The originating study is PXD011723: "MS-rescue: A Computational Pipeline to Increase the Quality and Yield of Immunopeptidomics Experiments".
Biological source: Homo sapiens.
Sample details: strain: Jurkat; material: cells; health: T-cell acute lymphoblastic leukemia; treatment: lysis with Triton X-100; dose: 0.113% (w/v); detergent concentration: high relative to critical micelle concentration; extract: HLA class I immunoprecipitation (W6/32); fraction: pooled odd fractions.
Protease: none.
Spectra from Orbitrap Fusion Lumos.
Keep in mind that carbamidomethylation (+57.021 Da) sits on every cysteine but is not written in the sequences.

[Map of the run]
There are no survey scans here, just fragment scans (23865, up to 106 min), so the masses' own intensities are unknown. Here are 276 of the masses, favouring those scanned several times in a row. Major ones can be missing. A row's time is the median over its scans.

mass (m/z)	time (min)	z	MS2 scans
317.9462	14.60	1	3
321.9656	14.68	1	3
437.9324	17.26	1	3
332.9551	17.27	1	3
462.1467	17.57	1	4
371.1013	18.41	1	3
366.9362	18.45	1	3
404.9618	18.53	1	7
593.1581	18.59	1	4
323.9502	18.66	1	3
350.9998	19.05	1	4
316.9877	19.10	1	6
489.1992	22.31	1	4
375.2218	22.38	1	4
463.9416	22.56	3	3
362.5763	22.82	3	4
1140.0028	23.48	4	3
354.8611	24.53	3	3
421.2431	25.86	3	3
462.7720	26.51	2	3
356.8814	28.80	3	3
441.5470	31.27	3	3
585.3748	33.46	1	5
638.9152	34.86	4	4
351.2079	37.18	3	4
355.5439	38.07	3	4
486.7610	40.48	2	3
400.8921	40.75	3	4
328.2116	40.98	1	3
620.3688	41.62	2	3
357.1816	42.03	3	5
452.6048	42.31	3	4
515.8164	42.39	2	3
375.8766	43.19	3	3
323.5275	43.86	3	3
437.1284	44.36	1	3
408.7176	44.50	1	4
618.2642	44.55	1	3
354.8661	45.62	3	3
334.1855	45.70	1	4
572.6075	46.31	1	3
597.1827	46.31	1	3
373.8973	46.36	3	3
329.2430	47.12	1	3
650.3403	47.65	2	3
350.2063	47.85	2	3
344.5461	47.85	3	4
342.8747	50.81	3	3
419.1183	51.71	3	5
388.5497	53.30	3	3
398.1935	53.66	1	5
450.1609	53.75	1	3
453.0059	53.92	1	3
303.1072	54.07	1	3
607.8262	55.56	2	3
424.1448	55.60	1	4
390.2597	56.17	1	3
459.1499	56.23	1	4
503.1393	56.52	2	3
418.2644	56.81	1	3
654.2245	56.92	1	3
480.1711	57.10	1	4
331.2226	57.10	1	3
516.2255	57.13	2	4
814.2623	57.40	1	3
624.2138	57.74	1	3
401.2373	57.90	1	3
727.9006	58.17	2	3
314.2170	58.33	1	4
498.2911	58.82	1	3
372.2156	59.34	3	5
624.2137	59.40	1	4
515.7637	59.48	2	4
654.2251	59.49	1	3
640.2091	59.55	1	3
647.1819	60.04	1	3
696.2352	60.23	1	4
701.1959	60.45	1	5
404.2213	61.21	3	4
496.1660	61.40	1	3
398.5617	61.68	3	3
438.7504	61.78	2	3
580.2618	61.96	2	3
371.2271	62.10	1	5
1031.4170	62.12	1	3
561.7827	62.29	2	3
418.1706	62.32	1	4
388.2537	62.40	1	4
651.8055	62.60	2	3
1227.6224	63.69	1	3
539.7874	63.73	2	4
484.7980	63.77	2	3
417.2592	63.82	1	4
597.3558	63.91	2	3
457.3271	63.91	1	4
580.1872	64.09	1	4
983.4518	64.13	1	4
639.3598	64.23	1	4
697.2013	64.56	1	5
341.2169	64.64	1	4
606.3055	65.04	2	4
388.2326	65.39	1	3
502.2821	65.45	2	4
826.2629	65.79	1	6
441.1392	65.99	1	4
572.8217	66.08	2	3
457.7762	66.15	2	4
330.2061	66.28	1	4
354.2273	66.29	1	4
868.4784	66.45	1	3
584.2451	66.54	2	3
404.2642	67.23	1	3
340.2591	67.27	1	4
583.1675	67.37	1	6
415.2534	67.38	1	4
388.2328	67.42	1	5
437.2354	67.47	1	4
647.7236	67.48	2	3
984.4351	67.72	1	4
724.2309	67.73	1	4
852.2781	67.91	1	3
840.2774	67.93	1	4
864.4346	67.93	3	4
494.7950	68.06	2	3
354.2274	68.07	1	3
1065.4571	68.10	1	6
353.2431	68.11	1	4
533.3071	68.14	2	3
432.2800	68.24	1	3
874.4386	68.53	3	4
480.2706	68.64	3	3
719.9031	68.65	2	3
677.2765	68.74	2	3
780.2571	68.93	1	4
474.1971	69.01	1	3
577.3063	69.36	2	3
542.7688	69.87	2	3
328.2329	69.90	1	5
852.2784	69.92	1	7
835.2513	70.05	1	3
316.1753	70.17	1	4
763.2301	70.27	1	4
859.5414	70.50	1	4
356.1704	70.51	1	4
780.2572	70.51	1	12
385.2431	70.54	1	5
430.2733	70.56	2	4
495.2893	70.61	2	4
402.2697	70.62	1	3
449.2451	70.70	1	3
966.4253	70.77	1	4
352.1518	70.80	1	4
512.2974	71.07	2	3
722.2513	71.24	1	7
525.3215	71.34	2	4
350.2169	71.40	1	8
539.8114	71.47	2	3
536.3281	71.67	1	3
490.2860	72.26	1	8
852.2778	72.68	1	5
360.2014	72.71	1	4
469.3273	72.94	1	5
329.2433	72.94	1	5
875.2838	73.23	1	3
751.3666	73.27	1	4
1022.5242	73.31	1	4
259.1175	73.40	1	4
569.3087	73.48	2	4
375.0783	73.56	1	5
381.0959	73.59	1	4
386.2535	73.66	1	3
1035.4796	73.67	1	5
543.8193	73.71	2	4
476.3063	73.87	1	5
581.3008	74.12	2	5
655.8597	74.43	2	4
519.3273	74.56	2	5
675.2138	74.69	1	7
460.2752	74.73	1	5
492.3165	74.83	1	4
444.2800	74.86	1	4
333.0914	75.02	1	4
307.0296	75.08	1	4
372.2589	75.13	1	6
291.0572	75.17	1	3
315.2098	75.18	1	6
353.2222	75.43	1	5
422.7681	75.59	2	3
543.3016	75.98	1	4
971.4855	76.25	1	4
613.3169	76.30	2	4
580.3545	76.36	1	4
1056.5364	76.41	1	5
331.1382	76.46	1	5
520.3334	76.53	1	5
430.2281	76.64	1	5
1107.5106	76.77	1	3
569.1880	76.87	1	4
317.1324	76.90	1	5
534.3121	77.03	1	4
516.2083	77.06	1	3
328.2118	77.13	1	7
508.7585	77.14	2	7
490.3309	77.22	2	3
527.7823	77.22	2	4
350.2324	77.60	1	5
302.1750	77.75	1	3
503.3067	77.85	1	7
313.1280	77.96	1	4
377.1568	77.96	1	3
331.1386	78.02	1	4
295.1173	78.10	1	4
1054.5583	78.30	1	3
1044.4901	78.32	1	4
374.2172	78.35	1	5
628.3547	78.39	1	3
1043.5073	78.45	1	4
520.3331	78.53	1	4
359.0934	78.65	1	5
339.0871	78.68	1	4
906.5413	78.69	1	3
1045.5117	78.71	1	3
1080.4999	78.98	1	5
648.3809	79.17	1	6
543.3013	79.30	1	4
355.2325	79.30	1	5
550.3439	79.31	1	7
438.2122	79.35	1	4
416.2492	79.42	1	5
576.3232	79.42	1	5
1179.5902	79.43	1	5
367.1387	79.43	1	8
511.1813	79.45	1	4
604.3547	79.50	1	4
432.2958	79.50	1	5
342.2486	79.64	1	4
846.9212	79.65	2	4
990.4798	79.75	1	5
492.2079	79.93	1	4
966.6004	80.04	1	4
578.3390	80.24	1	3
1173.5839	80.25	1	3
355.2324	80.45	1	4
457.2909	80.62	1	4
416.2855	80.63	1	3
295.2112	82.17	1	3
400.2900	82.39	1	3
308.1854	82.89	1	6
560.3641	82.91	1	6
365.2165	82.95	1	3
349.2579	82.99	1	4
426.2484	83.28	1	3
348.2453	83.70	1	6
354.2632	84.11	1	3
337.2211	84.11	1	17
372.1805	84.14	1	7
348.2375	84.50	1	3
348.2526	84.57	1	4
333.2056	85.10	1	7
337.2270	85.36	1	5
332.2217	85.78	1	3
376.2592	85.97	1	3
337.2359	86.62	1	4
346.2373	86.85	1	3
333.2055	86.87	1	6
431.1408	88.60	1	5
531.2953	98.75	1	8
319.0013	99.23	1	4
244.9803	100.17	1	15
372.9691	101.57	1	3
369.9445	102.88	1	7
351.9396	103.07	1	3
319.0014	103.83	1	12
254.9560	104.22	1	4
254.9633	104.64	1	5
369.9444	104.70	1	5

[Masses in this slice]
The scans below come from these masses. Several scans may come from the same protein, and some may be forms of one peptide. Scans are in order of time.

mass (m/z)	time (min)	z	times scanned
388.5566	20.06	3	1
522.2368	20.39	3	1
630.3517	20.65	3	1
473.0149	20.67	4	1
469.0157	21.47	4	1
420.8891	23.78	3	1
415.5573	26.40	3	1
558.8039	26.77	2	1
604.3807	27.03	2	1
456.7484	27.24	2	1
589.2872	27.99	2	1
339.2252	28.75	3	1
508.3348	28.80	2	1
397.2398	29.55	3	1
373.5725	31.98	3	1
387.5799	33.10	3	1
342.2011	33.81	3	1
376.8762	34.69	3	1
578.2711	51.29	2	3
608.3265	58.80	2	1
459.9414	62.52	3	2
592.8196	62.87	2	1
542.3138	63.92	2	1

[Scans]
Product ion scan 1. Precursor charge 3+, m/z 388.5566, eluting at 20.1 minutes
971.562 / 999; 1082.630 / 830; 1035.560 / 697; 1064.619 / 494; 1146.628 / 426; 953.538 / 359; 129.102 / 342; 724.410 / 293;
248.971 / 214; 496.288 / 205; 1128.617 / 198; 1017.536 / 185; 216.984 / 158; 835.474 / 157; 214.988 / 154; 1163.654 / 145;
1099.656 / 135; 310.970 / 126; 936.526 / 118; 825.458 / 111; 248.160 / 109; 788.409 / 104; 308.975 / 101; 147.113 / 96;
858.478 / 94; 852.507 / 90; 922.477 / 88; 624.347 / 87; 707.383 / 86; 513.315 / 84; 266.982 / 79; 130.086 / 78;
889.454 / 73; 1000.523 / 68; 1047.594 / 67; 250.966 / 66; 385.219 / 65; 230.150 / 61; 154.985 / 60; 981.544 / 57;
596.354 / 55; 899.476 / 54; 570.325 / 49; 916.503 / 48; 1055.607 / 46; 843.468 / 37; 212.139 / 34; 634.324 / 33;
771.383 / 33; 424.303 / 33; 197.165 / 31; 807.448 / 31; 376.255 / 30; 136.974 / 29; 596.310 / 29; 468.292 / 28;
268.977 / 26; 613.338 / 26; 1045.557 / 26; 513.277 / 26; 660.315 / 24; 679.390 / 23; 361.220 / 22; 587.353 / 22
Candidates, best first:
1. KLRDQM[+15.9949]KTK (prob. 0.99)
Assignments:
129.10  y1-H2O
130.09  y1-NH3
147.11  y1
230.15  y2-H2O
248.16  y2
376.26  y3
385.22  LRD internal
496.29  b4-NH3
513.28  LRDQ internal
513.32  b4
587.35  y5-CH4SO
624.35  b5-NH3
634.32  y5-NH3
724.41  b6-CH4SO
771.38  b6-NH3
788.41  b6
852.51  b7-CH4SO
858.48  y7-CH4SO
899.48  b7-NH3
916.50  b7
922.48  y7
971.56  y8-CH4SO
1000.52  b8-NH3
1035.56  y8
1163.65  precursor

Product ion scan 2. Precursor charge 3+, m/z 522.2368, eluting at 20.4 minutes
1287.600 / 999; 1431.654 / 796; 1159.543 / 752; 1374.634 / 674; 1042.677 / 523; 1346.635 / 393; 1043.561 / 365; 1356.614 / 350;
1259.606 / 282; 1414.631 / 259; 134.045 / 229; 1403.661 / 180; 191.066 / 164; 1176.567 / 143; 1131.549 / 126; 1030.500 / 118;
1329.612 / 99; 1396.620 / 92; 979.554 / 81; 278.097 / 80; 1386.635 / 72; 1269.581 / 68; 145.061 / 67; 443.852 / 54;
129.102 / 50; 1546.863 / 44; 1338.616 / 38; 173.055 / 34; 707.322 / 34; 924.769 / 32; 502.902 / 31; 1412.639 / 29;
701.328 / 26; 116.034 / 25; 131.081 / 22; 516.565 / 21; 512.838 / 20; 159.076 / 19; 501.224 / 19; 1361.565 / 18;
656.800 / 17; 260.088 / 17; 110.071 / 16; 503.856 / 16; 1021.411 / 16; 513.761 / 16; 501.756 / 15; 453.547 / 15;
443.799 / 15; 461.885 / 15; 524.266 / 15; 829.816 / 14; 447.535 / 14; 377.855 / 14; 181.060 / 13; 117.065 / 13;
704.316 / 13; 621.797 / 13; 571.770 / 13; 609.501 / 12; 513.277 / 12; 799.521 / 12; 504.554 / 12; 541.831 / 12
Candidates, best first:
1. SASRQTRNEEQSGD (prob. 0.90)
Assignments:
116.03  y1-H2O
117.07  SG-CO internal
131.08  a2
134.05  y1
145.06  SG internal
159.08  b2
173.06  y2-H2O
191.07  y2
260.09  y3-H2O
278.10  y3
516.57  precursor-NH3^3
707.32  b13-H2O^2
1030.50  b9
1131.55  a10
1159.54  b10
1259.61  a11
1269.58  b11-H2O
1287.60  b11
1346.64  a12
1356.61  b12-H2O
1374.63  b12
1403.66  a13
1414.63  b13-NH3
1431.65  b13

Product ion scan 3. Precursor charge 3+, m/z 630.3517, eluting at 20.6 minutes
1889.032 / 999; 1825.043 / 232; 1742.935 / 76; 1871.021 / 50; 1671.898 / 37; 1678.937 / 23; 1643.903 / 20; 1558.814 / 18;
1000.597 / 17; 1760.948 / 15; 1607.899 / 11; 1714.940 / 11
Candidates, best first:
1. RM[+15.9949]KEAKEKRQEQIAK (prob. 0.90)
Assignments:
1000.60  y8
1558.81  b12
1607.90  b13-CH4SO
1643.90  a13
1671.90  b13
1678.94  b14-CH4SO
1714.94  y14-H2O
1742.94  b14
1889.03  precursor

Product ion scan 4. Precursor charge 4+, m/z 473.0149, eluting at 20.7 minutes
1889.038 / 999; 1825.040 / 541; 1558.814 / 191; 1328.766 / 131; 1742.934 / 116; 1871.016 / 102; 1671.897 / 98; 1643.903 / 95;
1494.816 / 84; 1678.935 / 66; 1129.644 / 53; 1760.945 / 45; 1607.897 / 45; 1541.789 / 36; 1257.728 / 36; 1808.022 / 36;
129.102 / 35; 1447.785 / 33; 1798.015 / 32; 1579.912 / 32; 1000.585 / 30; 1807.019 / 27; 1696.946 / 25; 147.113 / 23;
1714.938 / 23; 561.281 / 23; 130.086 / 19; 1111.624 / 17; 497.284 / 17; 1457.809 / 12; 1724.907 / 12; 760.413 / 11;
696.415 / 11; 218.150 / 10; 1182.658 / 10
Same neutral mass as scan 3, in a different charge state and at about the same time. Shared peaks include that scan's b12, b13, b14 and y8.
Candidates, best first:
1. RM[+15.9949]KEAKEKRQEQIAK (prob. 0.99)
Assignments:
129.10  y1-H2O
130.09  y1-NH3
147.11  y1
218.15  y2
497.28  b4-CH4SO
561.28  b4
696.42  b6-CH4SO
760.41  b6
1000.59  y8
1111.62  y9-H2O
1257.73  y10
1328.77  y11
1457.81  y12
1494.82  b12-CH4SO
1541.79  b12-NH3
1558.81  b12
1607.90  b13-CH4SO
1643.90  a13
1671.90  b13
1678.94  b14-CH4SO
1714.94  y14-H2O
1742.93  b14
1889.04  precursor

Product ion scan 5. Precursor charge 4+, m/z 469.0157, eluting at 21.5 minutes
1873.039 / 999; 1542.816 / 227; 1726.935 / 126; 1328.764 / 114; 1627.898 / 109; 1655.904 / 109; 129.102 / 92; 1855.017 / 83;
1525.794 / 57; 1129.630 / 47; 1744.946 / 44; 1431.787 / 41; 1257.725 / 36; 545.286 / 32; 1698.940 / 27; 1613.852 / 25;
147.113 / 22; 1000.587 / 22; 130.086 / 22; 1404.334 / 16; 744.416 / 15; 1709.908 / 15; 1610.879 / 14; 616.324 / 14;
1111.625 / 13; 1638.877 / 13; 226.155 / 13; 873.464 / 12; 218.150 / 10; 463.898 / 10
Against scan 4, the neutral mass is about 16.00 Da lighter. The peaks in common include that scan's y1, y2, y8, y10 and y11. Shifted by that mass: that scan's b4 to 545.29, b6 to 744.42, b12 to 1542.82, b13 to 1655.90, b14 to 1726.94.
Candidates, best first:
1. RMKEAKEKRQEQIAK (prob. 0.99)
Assignments:
129.10  y1-H2O
130.09  y1-NH3
147.11  y1
218.15  y2
545.29  b4
616.32  b5
744.42  b6
873.46  b7
1000.59  y8
1111.63  y9-H2O
1129.63  y9
1257.73  y10
1328.76  y11
1525.79  b12-NH3
1542.82  b12
1627.90  a13
1638.88  b13-NH3
1655.90  b13
1698.94  y14-H2O
1709.91  b14-NH3
1726.94  b14
1873.04  precursor

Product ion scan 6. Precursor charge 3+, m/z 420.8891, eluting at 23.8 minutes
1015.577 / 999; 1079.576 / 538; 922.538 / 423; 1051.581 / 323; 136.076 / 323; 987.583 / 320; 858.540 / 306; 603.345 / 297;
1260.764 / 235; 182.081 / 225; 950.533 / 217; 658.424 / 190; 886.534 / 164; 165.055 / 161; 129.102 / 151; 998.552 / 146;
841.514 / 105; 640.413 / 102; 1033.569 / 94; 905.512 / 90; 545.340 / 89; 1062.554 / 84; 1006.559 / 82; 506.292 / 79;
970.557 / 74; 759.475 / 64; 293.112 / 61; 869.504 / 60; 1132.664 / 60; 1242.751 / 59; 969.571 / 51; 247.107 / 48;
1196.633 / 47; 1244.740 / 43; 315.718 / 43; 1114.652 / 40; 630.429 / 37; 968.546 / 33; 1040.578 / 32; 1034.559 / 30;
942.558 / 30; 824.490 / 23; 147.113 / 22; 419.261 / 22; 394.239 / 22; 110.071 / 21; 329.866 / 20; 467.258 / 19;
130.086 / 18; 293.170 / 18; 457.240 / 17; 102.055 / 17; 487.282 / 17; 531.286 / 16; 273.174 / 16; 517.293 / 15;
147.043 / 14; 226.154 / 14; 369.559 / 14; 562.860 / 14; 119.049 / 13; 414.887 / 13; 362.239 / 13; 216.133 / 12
Candidates, best first:
1. KRRKM[+15.9949]AYEY (prob. 0.90)
Assignments:
102.06  E immonium
136.08  Y immonium
182.08  y1
293.11  y2-H2O
394.24  b6^2
414.89  precursor-H2O^3
467.26  b7-NH3^2
531.29  b8-H2O^2
886.53  b7-CH4SO
922.54  a7
950.53  b7
1015.58  b8-CH4SO
1051.58  a8
1062.55  b8-NH3
1079.58  b8

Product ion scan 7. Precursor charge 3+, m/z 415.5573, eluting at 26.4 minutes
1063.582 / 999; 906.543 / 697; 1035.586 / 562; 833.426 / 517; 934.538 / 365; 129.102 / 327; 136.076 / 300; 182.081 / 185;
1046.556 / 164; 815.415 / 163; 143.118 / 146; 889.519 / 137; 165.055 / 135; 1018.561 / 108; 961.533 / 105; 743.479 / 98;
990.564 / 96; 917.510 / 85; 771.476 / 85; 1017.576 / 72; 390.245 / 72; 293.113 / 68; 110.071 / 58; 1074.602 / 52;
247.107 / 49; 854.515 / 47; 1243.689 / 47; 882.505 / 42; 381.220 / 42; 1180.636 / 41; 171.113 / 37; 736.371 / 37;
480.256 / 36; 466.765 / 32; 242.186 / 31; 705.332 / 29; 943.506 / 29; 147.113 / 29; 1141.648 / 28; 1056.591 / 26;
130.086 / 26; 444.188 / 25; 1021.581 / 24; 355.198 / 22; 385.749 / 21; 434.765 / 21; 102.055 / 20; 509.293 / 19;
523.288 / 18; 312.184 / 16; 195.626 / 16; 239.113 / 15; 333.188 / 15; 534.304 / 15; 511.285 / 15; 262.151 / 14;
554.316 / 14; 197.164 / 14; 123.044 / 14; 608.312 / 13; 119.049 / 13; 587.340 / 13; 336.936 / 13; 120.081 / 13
Compared with scan 6, this peptide measures about 16.00 Da lighter. The peaks in common include that scan's y1. Moved by the same mass: that scan's b7 to 934.54, b8 to 1063.58.
Candidates, best first:
1. KRRKMAYEY (prob. 0.90)
Assignments:
102.06  E immonium
136.08  Y immonium
182.08  y1
293.11  y2-H2O
523.29  b8-H2O^2
743.48  a6
771.48  b6
906.54  a7
917.51  b7-NH3
934.54  b7
1035.59  a8
1046.56  b8-NH3
1063.58  b8

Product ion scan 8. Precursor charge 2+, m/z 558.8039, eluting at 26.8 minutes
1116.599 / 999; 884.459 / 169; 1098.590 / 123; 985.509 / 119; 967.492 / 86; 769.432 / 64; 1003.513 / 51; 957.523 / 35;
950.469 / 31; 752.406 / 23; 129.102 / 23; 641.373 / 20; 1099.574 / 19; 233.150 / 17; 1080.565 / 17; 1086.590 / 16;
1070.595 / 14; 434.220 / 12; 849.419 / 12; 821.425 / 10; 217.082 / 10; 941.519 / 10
Candidates, best first:
1. SPRKTAQDTL (prob. 0.90)
Assignments:
233.15  y2
434.22  b8-NH3^2
641.37  b6
752.41  b7-NH3
769.43  b7
884.46  b8
967.49  b9-H2O
985.51  b9
1116.60  precursor

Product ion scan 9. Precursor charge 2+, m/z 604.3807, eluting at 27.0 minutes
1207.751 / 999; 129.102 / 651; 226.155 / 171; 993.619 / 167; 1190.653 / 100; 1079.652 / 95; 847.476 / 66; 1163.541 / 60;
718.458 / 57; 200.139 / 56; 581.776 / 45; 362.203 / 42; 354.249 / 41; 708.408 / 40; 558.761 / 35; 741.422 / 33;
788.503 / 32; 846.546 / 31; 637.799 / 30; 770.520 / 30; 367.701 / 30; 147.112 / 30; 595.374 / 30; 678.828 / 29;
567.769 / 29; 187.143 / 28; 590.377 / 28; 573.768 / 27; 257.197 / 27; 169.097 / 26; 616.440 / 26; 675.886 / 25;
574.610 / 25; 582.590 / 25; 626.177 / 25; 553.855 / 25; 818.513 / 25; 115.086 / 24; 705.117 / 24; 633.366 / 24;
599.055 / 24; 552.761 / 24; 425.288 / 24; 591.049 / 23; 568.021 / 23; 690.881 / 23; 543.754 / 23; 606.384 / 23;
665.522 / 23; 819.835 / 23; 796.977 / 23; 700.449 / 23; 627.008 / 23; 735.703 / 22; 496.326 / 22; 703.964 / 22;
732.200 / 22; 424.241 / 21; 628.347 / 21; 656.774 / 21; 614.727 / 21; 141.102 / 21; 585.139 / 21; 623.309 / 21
Candidates, best first:
1. TLFKSKISRK (prob. 0.90)
Assignments:
129.10  y1-H2O
147.11  y1
187.14  a2
362.20  b3
553.86  y9^2
595.37  precursor-H2O^2
700.45  y6-H2O
718.46  y6
818.51  b7
846.55  y7
993.62  y8
1207.75  precursor

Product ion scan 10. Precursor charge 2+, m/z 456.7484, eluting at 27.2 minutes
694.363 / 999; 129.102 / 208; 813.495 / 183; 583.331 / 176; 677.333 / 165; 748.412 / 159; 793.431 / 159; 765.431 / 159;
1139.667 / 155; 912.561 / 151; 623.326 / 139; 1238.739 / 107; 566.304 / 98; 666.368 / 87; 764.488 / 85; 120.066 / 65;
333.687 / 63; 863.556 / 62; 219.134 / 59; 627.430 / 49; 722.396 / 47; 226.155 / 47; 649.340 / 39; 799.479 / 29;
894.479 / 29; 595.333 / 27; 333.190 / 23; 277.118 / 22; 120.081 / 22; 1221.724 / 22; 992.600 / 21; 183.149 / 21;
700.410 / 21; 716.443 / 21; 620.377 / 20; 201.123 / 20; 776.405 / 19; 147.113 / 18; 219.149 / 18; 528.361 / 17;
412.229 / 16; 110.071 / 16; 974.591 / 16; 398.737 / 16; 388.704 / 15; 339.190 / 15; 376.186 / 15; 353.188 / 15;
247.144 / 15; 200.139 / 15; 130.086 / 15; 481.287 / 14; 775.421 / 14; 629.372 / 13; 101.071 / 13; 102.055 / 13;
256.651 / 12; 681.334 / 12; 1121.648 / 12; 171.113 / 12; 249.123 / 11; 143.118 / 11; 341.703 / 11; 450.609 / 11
Candidates, best first:
1. APRSPGQVT (prob. 0.99)
Assignments:
101.07  Q immonium
102.06  y1-H2O
120.07  y1
201.12  y2-H2O
219.13  y2
388.70  b8-NH3^2
412.23  b4
566.30  b6
623.33  PRSPGQ internal
666.37  a7
677.33  b7-NH3
694.36  b7
765.43  a8
775.42  b8-H2O
776.41  b8-NH3
793.43  b8
Likely also present: KVFEVHVRPKK (3+, m/z 456.28): y1 147.11, y4 528.36, y5 627.43, y6 764.49, y7 863.56, y8 992.60, y9 1139.67, y10 1238.74

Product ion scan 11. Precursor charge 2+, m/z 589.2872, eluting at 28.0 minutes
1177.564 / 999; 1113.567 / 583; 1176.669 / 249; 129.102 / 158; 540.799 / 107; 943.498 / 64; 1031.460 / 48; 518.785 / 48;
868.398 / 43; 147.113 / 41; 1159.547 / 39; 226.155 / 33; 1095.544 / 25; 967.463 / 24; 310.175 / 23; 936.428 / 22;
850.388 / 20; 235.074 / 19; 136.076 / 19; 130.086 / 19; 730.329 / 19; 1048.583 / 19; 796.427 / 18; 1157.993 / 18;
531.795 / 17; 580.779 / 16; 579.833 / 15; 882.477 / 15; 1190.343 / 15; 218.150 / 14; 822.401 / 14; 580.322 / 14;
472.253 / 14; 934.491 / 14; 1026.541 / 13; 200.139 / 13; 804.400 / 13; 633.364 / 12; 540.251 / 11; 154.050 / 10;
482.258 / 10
Candidates, best first:
1. SM[+15.9949]FQRTTYK (prob. 0.90)
Assignments:
129.10  y1-H2O
130.09  y1-NH3
136.08  Y immonium
147.11  y1
235.07  b2
310.18  y2
472.25  y7^2
580.78  precursor-NH3^2
796.43  y6
804.40  b7-CH4SO
850.39  b7-H2O
868.40  b7
943.50  y7
967.46  b8-CH4SO
1026.54  y8-CH4SO
1031.46  b8
1177.56  precursor

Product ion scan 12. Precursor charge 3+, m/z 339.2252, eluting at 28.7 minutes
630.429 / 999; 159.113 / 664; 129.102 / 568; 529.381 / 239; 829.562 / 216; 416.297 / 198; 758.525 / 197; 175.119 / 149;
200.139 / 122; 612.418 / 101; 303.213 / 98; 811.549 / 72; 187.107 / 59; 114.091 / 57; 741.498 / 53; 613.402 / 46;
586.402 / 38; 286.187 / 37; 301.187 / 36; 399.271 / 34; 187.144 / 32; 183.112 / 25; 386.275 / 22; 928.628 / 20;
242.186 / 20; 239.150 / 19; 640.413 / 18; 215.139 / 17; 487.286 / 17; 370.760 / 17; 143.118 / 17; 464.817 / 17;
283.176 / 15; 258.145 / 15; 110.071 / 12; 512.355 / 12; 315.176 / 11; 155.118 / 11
Candidates, best first:
1. SVAKTILKR (prob. 0.99)
Assignments:
159.11  a2
175.12  y1
187.11  b2
187.14  TI-CO internal
200.14  y3-NH3^2
215.14  TI internal
242.19  LK internal
258.15  b3
283.18  AKT-H2O internal
286.19  y2-NH3
301.19  AKT internal
303.21  y2
370.76  y6-H2O^2
399.27  y3-NH3
416.30  y3
464.82  y8^2
487.29  b5
512.36  y4-NH3
529.38  y4
612.42  y5-H2O
613.40  y5-NH3
630.43  y5
741.50  y6-NH3
758.53  y6
811.55  y7-H2O
829.56  y7
928.63  y8

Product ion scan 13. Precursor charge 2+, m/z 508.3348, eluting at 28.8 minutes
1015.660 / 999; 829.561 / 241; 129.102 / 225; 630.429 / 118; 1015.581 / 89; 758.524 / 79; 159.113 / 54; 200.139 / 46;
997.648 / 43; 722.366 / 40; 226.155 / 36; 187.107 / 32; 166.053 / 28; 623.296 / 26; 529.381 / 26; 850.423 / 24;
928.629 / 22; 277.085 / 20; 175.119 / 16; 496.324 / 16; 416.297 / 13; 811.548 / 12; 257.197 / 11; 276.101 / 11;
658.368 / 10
The same neutral mass as scan 12, at another charge and at about the same time. Shared peaks include that scan's b2, y1, y3, y4, y5, y6, y7 and y8.
Candidates, best first:
1. SVAKTILKR (prob. 0.99)
Assignments:
159.11  a2
175.12  y1
187.11  b2
416.30  y3
529.38  y4
630.43  y5
758.52  y6
811.55  y7-H2O
829.56  y7
928.63  y8
1015.66  precursor

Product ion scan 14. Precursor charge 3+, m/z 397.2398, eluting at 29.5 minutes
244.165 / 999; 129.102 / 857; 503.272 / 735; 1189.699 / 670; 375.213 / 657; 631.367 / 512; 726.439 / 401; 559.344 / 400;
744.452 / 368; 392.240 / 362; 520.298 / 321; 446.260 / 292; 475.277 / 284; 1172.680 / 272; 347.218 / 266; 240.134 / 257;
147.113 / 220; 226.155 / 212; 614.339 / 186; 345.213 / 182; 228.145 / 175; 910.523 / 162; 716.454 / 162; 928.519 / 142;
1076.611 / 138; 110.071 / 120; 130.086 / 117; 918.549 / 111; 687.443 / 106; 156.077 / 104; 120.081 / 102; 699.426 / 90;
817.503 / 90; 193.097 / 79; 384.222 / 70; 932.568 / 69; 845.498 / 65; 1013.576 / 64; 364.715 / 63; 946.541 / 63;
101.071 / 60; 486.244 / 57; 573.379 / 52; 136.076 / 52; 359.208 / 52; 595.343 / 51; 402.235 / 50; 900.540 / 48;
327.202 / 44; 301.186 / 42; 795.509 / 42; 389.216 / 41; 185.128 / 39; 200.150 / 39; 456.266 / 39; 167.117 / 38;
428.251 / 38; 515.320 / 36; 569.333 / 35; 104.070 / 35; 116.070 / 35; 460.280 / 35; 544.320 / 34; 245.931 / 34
Candidates, best first:
1. RAFQKLTTPK (prob. 0.99)
Assignments:
101.07  Q immonium
120.08  F immonium
129.10  y1-H2O
130.09  y1-NH3
147.11  y1
200.15  a2
226.16  y2-H2O
228.15  b2
244.17  y2
327.20  y3-H2O
345.21  y3
347.22  a3
375.21  b3
428.25  y4-H2O
446.26  y4
475.28  a4
486.24  b4-NH3
503.27  b4
559.34  y5
614.34  b5-NH3
631.37  b5
687.44  y6
716.45  a6
726.44  b6-H2O
744.45  b6
817.50  a7
845.50  b7
918.55  a8
946.54  b8
1189.70  precursor

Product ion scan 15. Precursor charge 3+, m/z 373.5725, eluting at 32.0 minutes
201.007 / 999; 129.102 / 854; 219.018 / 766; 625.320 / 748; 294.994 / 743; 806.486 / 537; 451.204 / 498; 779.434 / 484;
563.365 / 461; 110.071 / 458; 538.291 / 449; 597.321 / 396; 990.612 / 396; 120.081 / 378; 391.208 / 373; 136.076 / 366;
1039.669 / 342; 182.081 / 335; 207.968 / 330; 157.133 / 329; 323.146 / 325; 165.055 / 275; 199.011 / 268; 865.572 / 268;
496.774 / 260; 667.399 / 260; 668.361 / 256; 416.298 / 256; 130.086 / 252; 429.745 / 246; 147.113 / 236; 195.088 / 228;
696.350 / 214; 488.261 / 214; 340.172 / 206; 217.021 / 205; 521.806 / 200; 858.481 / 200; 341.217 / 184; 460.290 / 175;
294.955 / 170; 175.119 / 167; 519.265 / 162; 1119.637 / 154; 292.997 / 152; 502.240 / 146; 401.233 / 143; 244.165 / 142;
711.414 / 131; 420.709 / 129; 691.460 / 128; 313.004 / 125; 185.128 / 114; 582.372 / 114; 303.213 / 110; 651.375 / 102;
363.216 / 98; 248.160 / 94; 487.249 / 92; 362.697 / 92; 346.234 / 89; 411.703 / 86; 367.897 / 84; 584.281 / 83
Candidates, best first:
1. KALDKFLKR (prob. 0.99)
Assignments:
120.08  F immonium
175.12  y1
303.21  y2
346.23  y5^2
367.90  precursor-NH3^3
416.30  y3
460.29  y7^2
563.37  y4
691.46  y5
806.49  y6
990.61  y8

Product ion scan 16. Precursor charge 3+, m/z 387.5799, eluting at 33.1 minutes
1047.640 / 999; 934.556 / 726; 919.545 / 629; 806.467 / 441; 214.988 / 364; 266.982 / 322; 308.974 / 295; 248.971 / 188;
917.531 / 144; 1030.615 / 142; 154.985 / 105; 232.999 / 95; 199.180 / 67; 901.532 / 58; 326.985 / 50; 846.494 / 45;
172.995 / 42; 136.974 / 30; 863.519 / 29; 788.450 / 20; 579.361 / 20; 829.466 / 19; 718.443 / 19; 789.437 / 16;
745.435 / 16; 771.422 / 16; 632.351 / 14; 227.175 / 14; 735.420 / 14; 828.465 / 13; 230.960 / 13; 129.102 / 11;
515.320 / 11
Candidates, best first:
1. ILAQRYLRK (prob. 0.99)
Assignments:
129.10  y1-H2O
199.18  a2
227.18  b2
579.36  y4
745.44  b6
846.49  y6-NH3
863.52  y6
917.53  y7-NH3
934.56  y7
1030.62  y8-NH3
1047.64  y8

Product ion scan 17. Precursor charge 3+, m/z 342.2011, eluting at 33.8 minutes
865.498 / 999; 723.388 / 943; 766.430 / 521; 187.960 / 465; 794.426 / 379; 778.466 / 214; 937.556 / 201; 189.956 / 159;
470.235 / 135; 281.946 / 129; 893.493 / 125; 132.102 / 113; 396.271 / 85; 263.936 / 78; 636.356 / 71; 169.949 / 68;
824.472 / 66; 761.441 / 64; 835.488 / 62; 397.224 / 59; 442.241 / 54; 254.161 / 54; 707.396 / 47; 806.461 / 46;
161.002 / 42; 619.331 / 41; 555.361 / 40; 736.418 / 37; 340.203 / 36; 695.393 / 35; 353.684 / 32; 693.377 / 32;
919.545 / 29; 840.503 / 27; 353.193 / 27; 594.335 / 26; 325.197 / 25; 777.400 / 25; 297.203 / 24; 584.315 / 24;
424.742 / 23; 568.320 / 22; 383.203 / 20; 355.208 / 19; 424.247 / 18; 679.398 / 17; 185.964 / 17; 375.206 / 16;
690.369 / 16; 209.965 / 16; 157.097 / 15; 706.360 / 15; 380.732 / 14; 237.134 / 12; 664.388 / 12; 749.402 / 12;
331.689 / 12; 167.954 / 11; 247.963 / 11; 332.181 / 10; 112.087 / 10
Candidates, best first: no confident match

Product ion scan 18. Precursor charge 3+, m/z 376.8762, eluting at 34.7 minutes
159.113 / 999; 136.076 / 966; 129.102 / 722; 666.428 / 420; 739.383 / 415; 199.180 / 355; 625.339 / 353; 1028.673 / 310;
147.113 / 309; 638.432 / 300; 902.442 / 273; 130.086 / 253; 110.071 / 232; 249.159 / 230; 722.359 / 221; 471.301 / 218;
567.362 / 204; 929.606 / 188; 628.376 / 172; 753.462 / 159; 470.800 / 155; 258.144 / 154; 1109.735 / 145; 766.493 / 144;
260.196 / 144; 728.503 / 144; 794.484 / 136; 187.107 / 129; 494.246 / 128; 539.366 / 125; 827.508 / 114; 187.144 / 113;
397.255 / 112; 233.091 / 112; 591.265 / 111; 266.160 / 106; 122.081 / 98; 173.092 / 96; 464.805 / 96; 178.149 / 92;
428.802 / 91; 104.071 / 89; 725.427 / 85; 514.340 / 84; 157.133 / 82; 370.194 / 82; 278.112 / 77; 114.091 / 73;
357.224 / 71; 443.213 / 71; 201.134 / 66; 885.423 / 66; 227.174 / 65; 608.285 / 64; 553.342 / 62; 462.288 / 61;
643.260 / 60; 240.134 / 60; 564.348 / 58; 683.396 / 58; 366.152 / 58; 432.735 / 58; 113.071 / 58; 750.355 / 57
Candidates, best first:
1. IIYNGGNHKL (prob. 0.99)
Assignments:
110.07  H immonium
114.09  y1-H2O
136.08  Y immonium
199.18  a2
227.17  b2
260.20  y2
366.15  GGNH internal
370.19  y7^2
397.26  y3
443.21  y8-NH3^2
625.34  y6
722.36  y7-NH3
739.38  y7
885.42  y8-NH3
902.44  y8

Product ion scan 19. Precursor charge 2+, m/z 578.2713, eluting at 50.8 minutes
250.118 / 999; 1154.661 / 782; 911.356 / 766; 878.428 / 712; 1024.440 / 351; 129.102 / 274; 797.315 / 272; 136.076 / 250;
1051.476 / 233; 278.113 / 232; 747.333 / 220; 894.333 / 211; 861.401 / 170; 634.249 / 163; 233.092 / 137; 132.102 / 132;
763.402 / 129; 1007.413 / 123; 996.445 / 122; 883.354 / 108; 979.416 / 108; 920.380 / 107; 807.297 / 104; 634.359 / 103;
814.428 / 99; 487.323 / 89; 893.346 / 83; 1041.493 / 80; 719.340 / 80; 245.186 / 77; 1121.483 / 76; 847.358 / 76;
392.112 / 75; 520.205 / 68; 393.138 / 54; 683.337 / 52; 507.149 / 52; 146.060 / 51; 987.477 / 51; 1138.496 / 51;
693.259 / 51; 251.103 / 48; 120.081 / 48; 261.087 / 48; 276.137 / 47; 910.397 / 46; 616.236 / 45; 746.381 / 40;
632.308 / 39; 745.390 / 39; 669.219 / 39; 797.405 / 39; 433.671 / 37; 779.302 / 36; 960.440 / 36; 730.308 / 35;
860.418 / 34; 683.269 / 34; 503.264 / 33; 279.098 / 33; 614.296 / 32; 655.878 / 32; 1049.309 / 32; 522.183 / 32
Candidates, best first:
1. NYDEM[+15.9949]KNLL (prob. 0.99)
Assignments:
132.10  y1
136.08  Y immonium
245.19  y2
250.12  a2
251.10  YD-CO internal
261.09  b2-NH3
276.14  M[+15.9949]K internal
278.11  b2
279.10  YD internal
392.11  DEM[+15.9949] internal
393.14  b3
487.32  y4
503.26  M[+15.9949]KNL internal
520.21  DEM[+15.9949]K internal
522.18  b4
634.36  y5
669.22  b5
745.39  y6-H2O
746.38  y6-NH3
763.40  y6
779.30  b6-H2O
797.32  b6
814.43  y7-CH4SO
847.36  b7-CH4SO
860.42  y7-H2O
861.40  y7-NH3
878.43  y7
893.35  b7-H2O
894.33  b7-NH3
911.36  b7
960.44  b8-CH4SO
996.45  a8
1007.41  b8-NH3
1024.44  b8
1041.49  y8

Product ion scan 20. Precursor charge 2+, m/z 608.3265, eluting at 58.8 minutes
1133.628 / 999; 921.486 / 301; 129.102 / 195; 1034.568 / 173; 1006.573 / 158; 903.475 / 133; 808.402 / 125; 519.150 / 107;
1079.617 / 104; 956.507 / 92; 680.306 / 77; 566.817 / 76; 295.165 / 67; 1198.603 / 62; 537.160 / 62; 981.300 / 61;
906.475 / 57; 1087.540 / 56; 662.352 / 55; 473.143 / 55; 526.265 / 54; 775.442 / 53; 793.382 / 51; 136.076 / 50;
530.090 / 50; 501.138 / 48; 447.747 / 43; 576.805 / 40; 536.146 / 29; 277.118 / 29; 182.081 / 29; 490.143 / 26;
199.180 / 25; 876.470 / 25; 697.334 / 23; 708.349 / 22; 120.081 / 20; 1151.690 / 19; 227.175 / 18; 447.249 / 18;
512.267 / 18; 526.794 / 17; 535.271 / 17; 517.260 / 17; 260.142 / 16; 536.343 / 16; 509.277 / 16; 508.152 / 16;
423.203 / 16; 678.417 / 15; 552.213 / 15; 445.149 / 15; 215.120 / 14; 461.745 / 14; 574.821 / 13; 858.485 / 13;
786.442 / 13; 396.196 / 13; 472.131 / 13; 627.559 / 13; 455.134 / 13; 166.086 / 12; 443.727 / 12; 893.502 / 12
Candidates, best first:
1. KMYDAAKLLY (prob. 0.99)
Assignments:
136.08  Y immonium
182.08  y1
260.14  b2
295.17  y2
423.20  b3
509.28  b9-NH3^2
535.27  y9-H2O^2
536.34  y4
678.42  y6
680.31  b6
808.40  b7
903.48  b8-H2O
921.49  b8
956.51  y8
1006.57  a9
1034.57  b9
1087.54  y9

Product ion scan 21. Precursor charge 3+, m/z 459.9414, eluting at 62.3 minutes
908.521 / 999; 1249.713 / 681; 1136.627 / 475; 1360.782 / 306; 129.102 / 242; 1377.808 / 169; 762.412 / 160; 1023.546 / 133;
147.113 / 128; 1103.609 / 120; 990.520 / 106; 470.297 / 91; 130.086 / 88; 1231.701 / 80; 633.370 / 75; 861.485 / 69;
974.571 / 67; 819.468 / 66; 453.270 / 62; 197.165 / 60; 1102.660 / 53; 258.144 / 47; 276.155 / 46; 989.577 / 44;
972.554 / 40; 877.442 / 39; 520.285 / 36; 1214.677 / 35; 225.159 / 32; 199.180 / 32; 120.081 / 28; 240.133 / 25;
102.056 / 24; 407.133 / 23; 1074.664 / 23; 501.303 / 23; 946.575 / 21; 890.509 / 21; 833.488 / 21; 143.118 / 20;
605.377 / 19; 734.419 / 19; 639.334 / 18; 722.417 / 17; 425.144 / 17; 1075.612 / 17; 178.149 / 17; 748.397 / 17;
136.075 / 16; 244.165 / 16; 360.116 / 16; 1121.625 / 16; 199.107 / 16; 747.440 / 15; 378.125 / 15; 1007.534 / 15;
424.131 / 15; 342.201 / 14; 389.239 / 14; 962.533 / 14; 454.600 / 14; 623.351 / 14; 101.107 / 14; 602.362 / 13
Candidates, best first:
1. KLLDIRSYLEK (prob. 0.99)
Assignments:
101.11  a1
102.06  E immonium
129.10  y1-H2O
130.09  y1-NH3
136.08  Y immonium
147.11  y1
225.16  b2-NH3
258.14  y2-H2O
276.16  y2
342.20  LLD internal
389.24  y3
453.27  b4-NH3
470.30  b4
520.29  IRSY internal
639.33  y5
890.51  y7-H2O
908.52  y7
972.55  b8-NH3
989.58  b8
1023.55  y8
1074.66  a9
1102.66  b9
1136.63  y9
1214.68  b10-NH3
1231.70  b10
1249.71  y10
1377.81  precursor

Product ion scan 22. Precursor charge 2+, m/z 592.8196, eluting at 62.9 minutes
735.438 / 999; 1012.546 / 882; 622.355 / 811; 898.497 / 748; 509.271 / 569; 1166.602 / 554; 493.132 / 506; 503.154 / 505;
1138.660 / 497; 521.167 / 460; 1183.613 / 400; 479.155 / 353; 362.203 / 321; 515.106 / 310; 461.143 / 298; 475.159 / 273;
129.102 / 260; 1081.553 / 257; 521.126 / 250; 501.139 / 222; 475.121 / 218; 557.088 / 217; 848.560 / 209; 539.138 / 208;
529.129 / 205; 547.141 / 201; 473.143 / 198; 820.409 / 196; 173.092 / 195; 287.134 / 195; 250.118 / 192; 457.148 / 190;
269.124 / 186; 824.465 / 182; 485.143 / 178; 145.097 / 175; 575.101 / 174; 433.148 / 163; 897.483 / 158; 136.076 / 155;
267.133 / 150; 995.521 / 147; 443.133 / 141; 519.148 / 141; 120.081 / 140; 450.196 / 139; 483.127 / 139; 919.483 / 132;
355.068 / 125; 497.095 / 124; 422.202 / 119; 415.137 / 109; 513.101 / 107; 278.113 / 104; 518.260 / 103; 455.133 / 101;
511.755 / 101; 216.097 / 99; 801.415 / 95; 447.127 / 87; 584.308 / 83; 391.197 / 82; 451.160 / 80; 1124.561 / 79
Candidates, best first:
1. ATNYLIFSQK (prob. 0.99)
Assignments:
120.08  F immonium
129.10  y1-H2O
136.08  Y immonium
145.10  a2
173.09  b2
269.12  b3-H2O
287.13  b3
362.20  y3
391.20  NYL internal
422.20  a4
450.20  b4
509.27  y4
584.31  precursor-NH3^2
622.36  y5
735.44  y6
898.50  y7
995.52  y8-NH3
1012.55  y8

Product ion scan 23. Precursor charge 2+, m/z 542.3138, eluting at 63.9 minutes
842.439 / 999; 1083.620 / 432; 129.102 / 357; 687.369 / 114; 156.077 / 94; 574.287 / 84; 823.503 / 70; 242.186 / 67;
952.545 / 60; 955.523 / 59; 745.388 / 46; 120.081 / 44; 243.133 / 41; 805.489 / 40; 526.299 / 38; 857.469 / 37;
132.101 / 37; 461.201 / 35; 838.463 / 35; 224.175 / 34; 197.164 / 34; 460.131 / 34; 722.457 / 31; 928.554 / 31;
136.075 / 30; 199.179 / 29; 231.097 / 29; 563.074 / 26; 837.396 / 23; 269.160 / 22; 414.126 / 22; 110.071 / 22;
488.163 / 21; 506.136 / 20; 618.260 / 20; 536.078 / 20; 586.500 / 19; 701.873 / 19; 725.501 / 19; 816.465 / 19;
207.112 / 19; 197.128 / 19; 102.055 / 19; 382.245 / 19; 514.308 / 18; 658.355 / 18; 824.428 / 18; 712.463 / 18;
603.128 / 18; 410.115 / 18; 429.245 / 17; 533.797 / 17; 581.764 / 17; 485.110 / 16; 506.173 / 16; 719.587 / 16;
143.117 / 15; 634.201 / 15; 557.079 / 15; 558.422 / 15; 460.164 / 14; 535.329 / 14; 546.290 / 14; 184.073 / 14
Candidates, best first:
1. KLPSFELLH (prob. 0.99)
Assignments:
102.06  E immonium
110.07  H immonium
120.08  F immonium
156.08  y1
224.18  b2-H2O
242.19  b2
243.13  EL internal
269.16  y2
382.25  y3
461.20  PSFE internal
533.80  precursor-NH3^2
574.29  PSFEL internal
658.36  y5
687.37  PSFELL internal
745.39  y6
824.43  y7-H2O
842.44  y7
928.55  b8
955.52  y8
1083.62  precursor

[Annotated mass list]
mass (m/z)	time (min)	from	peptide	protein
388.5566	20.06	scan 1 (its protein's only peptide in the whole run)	KLRDQM[+15.9949]KTK	EXOC6B (rests on one peptide)
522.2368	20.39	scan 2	SASRQTRNEEQSGD	FLG, a contaminant
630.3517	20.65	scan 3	RM[+15.9949]KEAKEKRQEQIAK	RPS6
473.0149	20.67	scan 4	RM[+15.9949]KEAKEKRQEQIAK	RPS6
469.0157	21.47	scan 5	RMKEAKEKRQEQIAK	RPS6
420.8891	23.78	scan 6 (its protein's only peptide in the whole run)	KRRKM[+15.9949]AYEY	MRPS14 (rests on one peptide)
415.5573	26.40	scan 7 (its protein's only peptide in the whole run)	KRRKMAYEY	MRPS14 (rests on one peptide)
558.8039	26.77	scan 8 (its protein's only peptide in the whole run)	SPRKTAQDTL	RASGRP1 (rests on one peptide)
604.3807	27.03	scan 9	TLFKSKISRK	SEPTIN9
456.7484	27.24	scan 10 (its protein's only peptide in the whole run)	APRSPGQVT	LINC03040 (rests on one peptide)
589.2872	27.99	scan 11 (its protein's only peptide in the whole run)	SM[+15.9949]FQRTTYK	EIF3L (rests on one peptide)
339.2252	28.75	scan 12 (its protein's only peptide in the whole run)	SVAKTILKR	MOB1A (or a close relative) (rests on one peptide)
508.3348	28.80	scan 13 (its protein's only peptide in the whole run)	SVAKTILKR	MOB1A (or a close relative) (rests on one peptide)
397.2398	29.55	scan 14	RAFQKLTTPK	UTP14A (or a close relative)
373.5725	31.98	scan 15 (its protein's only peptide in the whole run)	KALDKFLKR	SNX30 (rests on one peptide)
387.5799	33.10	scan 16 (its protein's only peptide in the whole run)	ILAQRYLRK	STK40 (rests on one peptide)
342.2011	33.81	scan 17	no label	-
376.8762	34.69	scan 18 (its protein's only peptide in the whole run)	IIYNGGNHKL	ZMYND8 (rests on one peptide)
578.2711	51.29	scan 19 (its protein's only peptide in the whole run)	NYDEM[+15.9949]KNLL	AFF2 (rests on one peptide)
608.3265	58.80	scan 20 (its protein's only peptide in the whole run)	KMYDAAKLLY	CLTC (rests on one peptide)
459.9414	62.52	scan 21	KLLDIRSYLEK	PSMD7
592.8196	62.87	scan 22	ATNYLIFSQK	RHOBTB3
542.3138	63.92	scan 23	KLPSFELLH	DDB1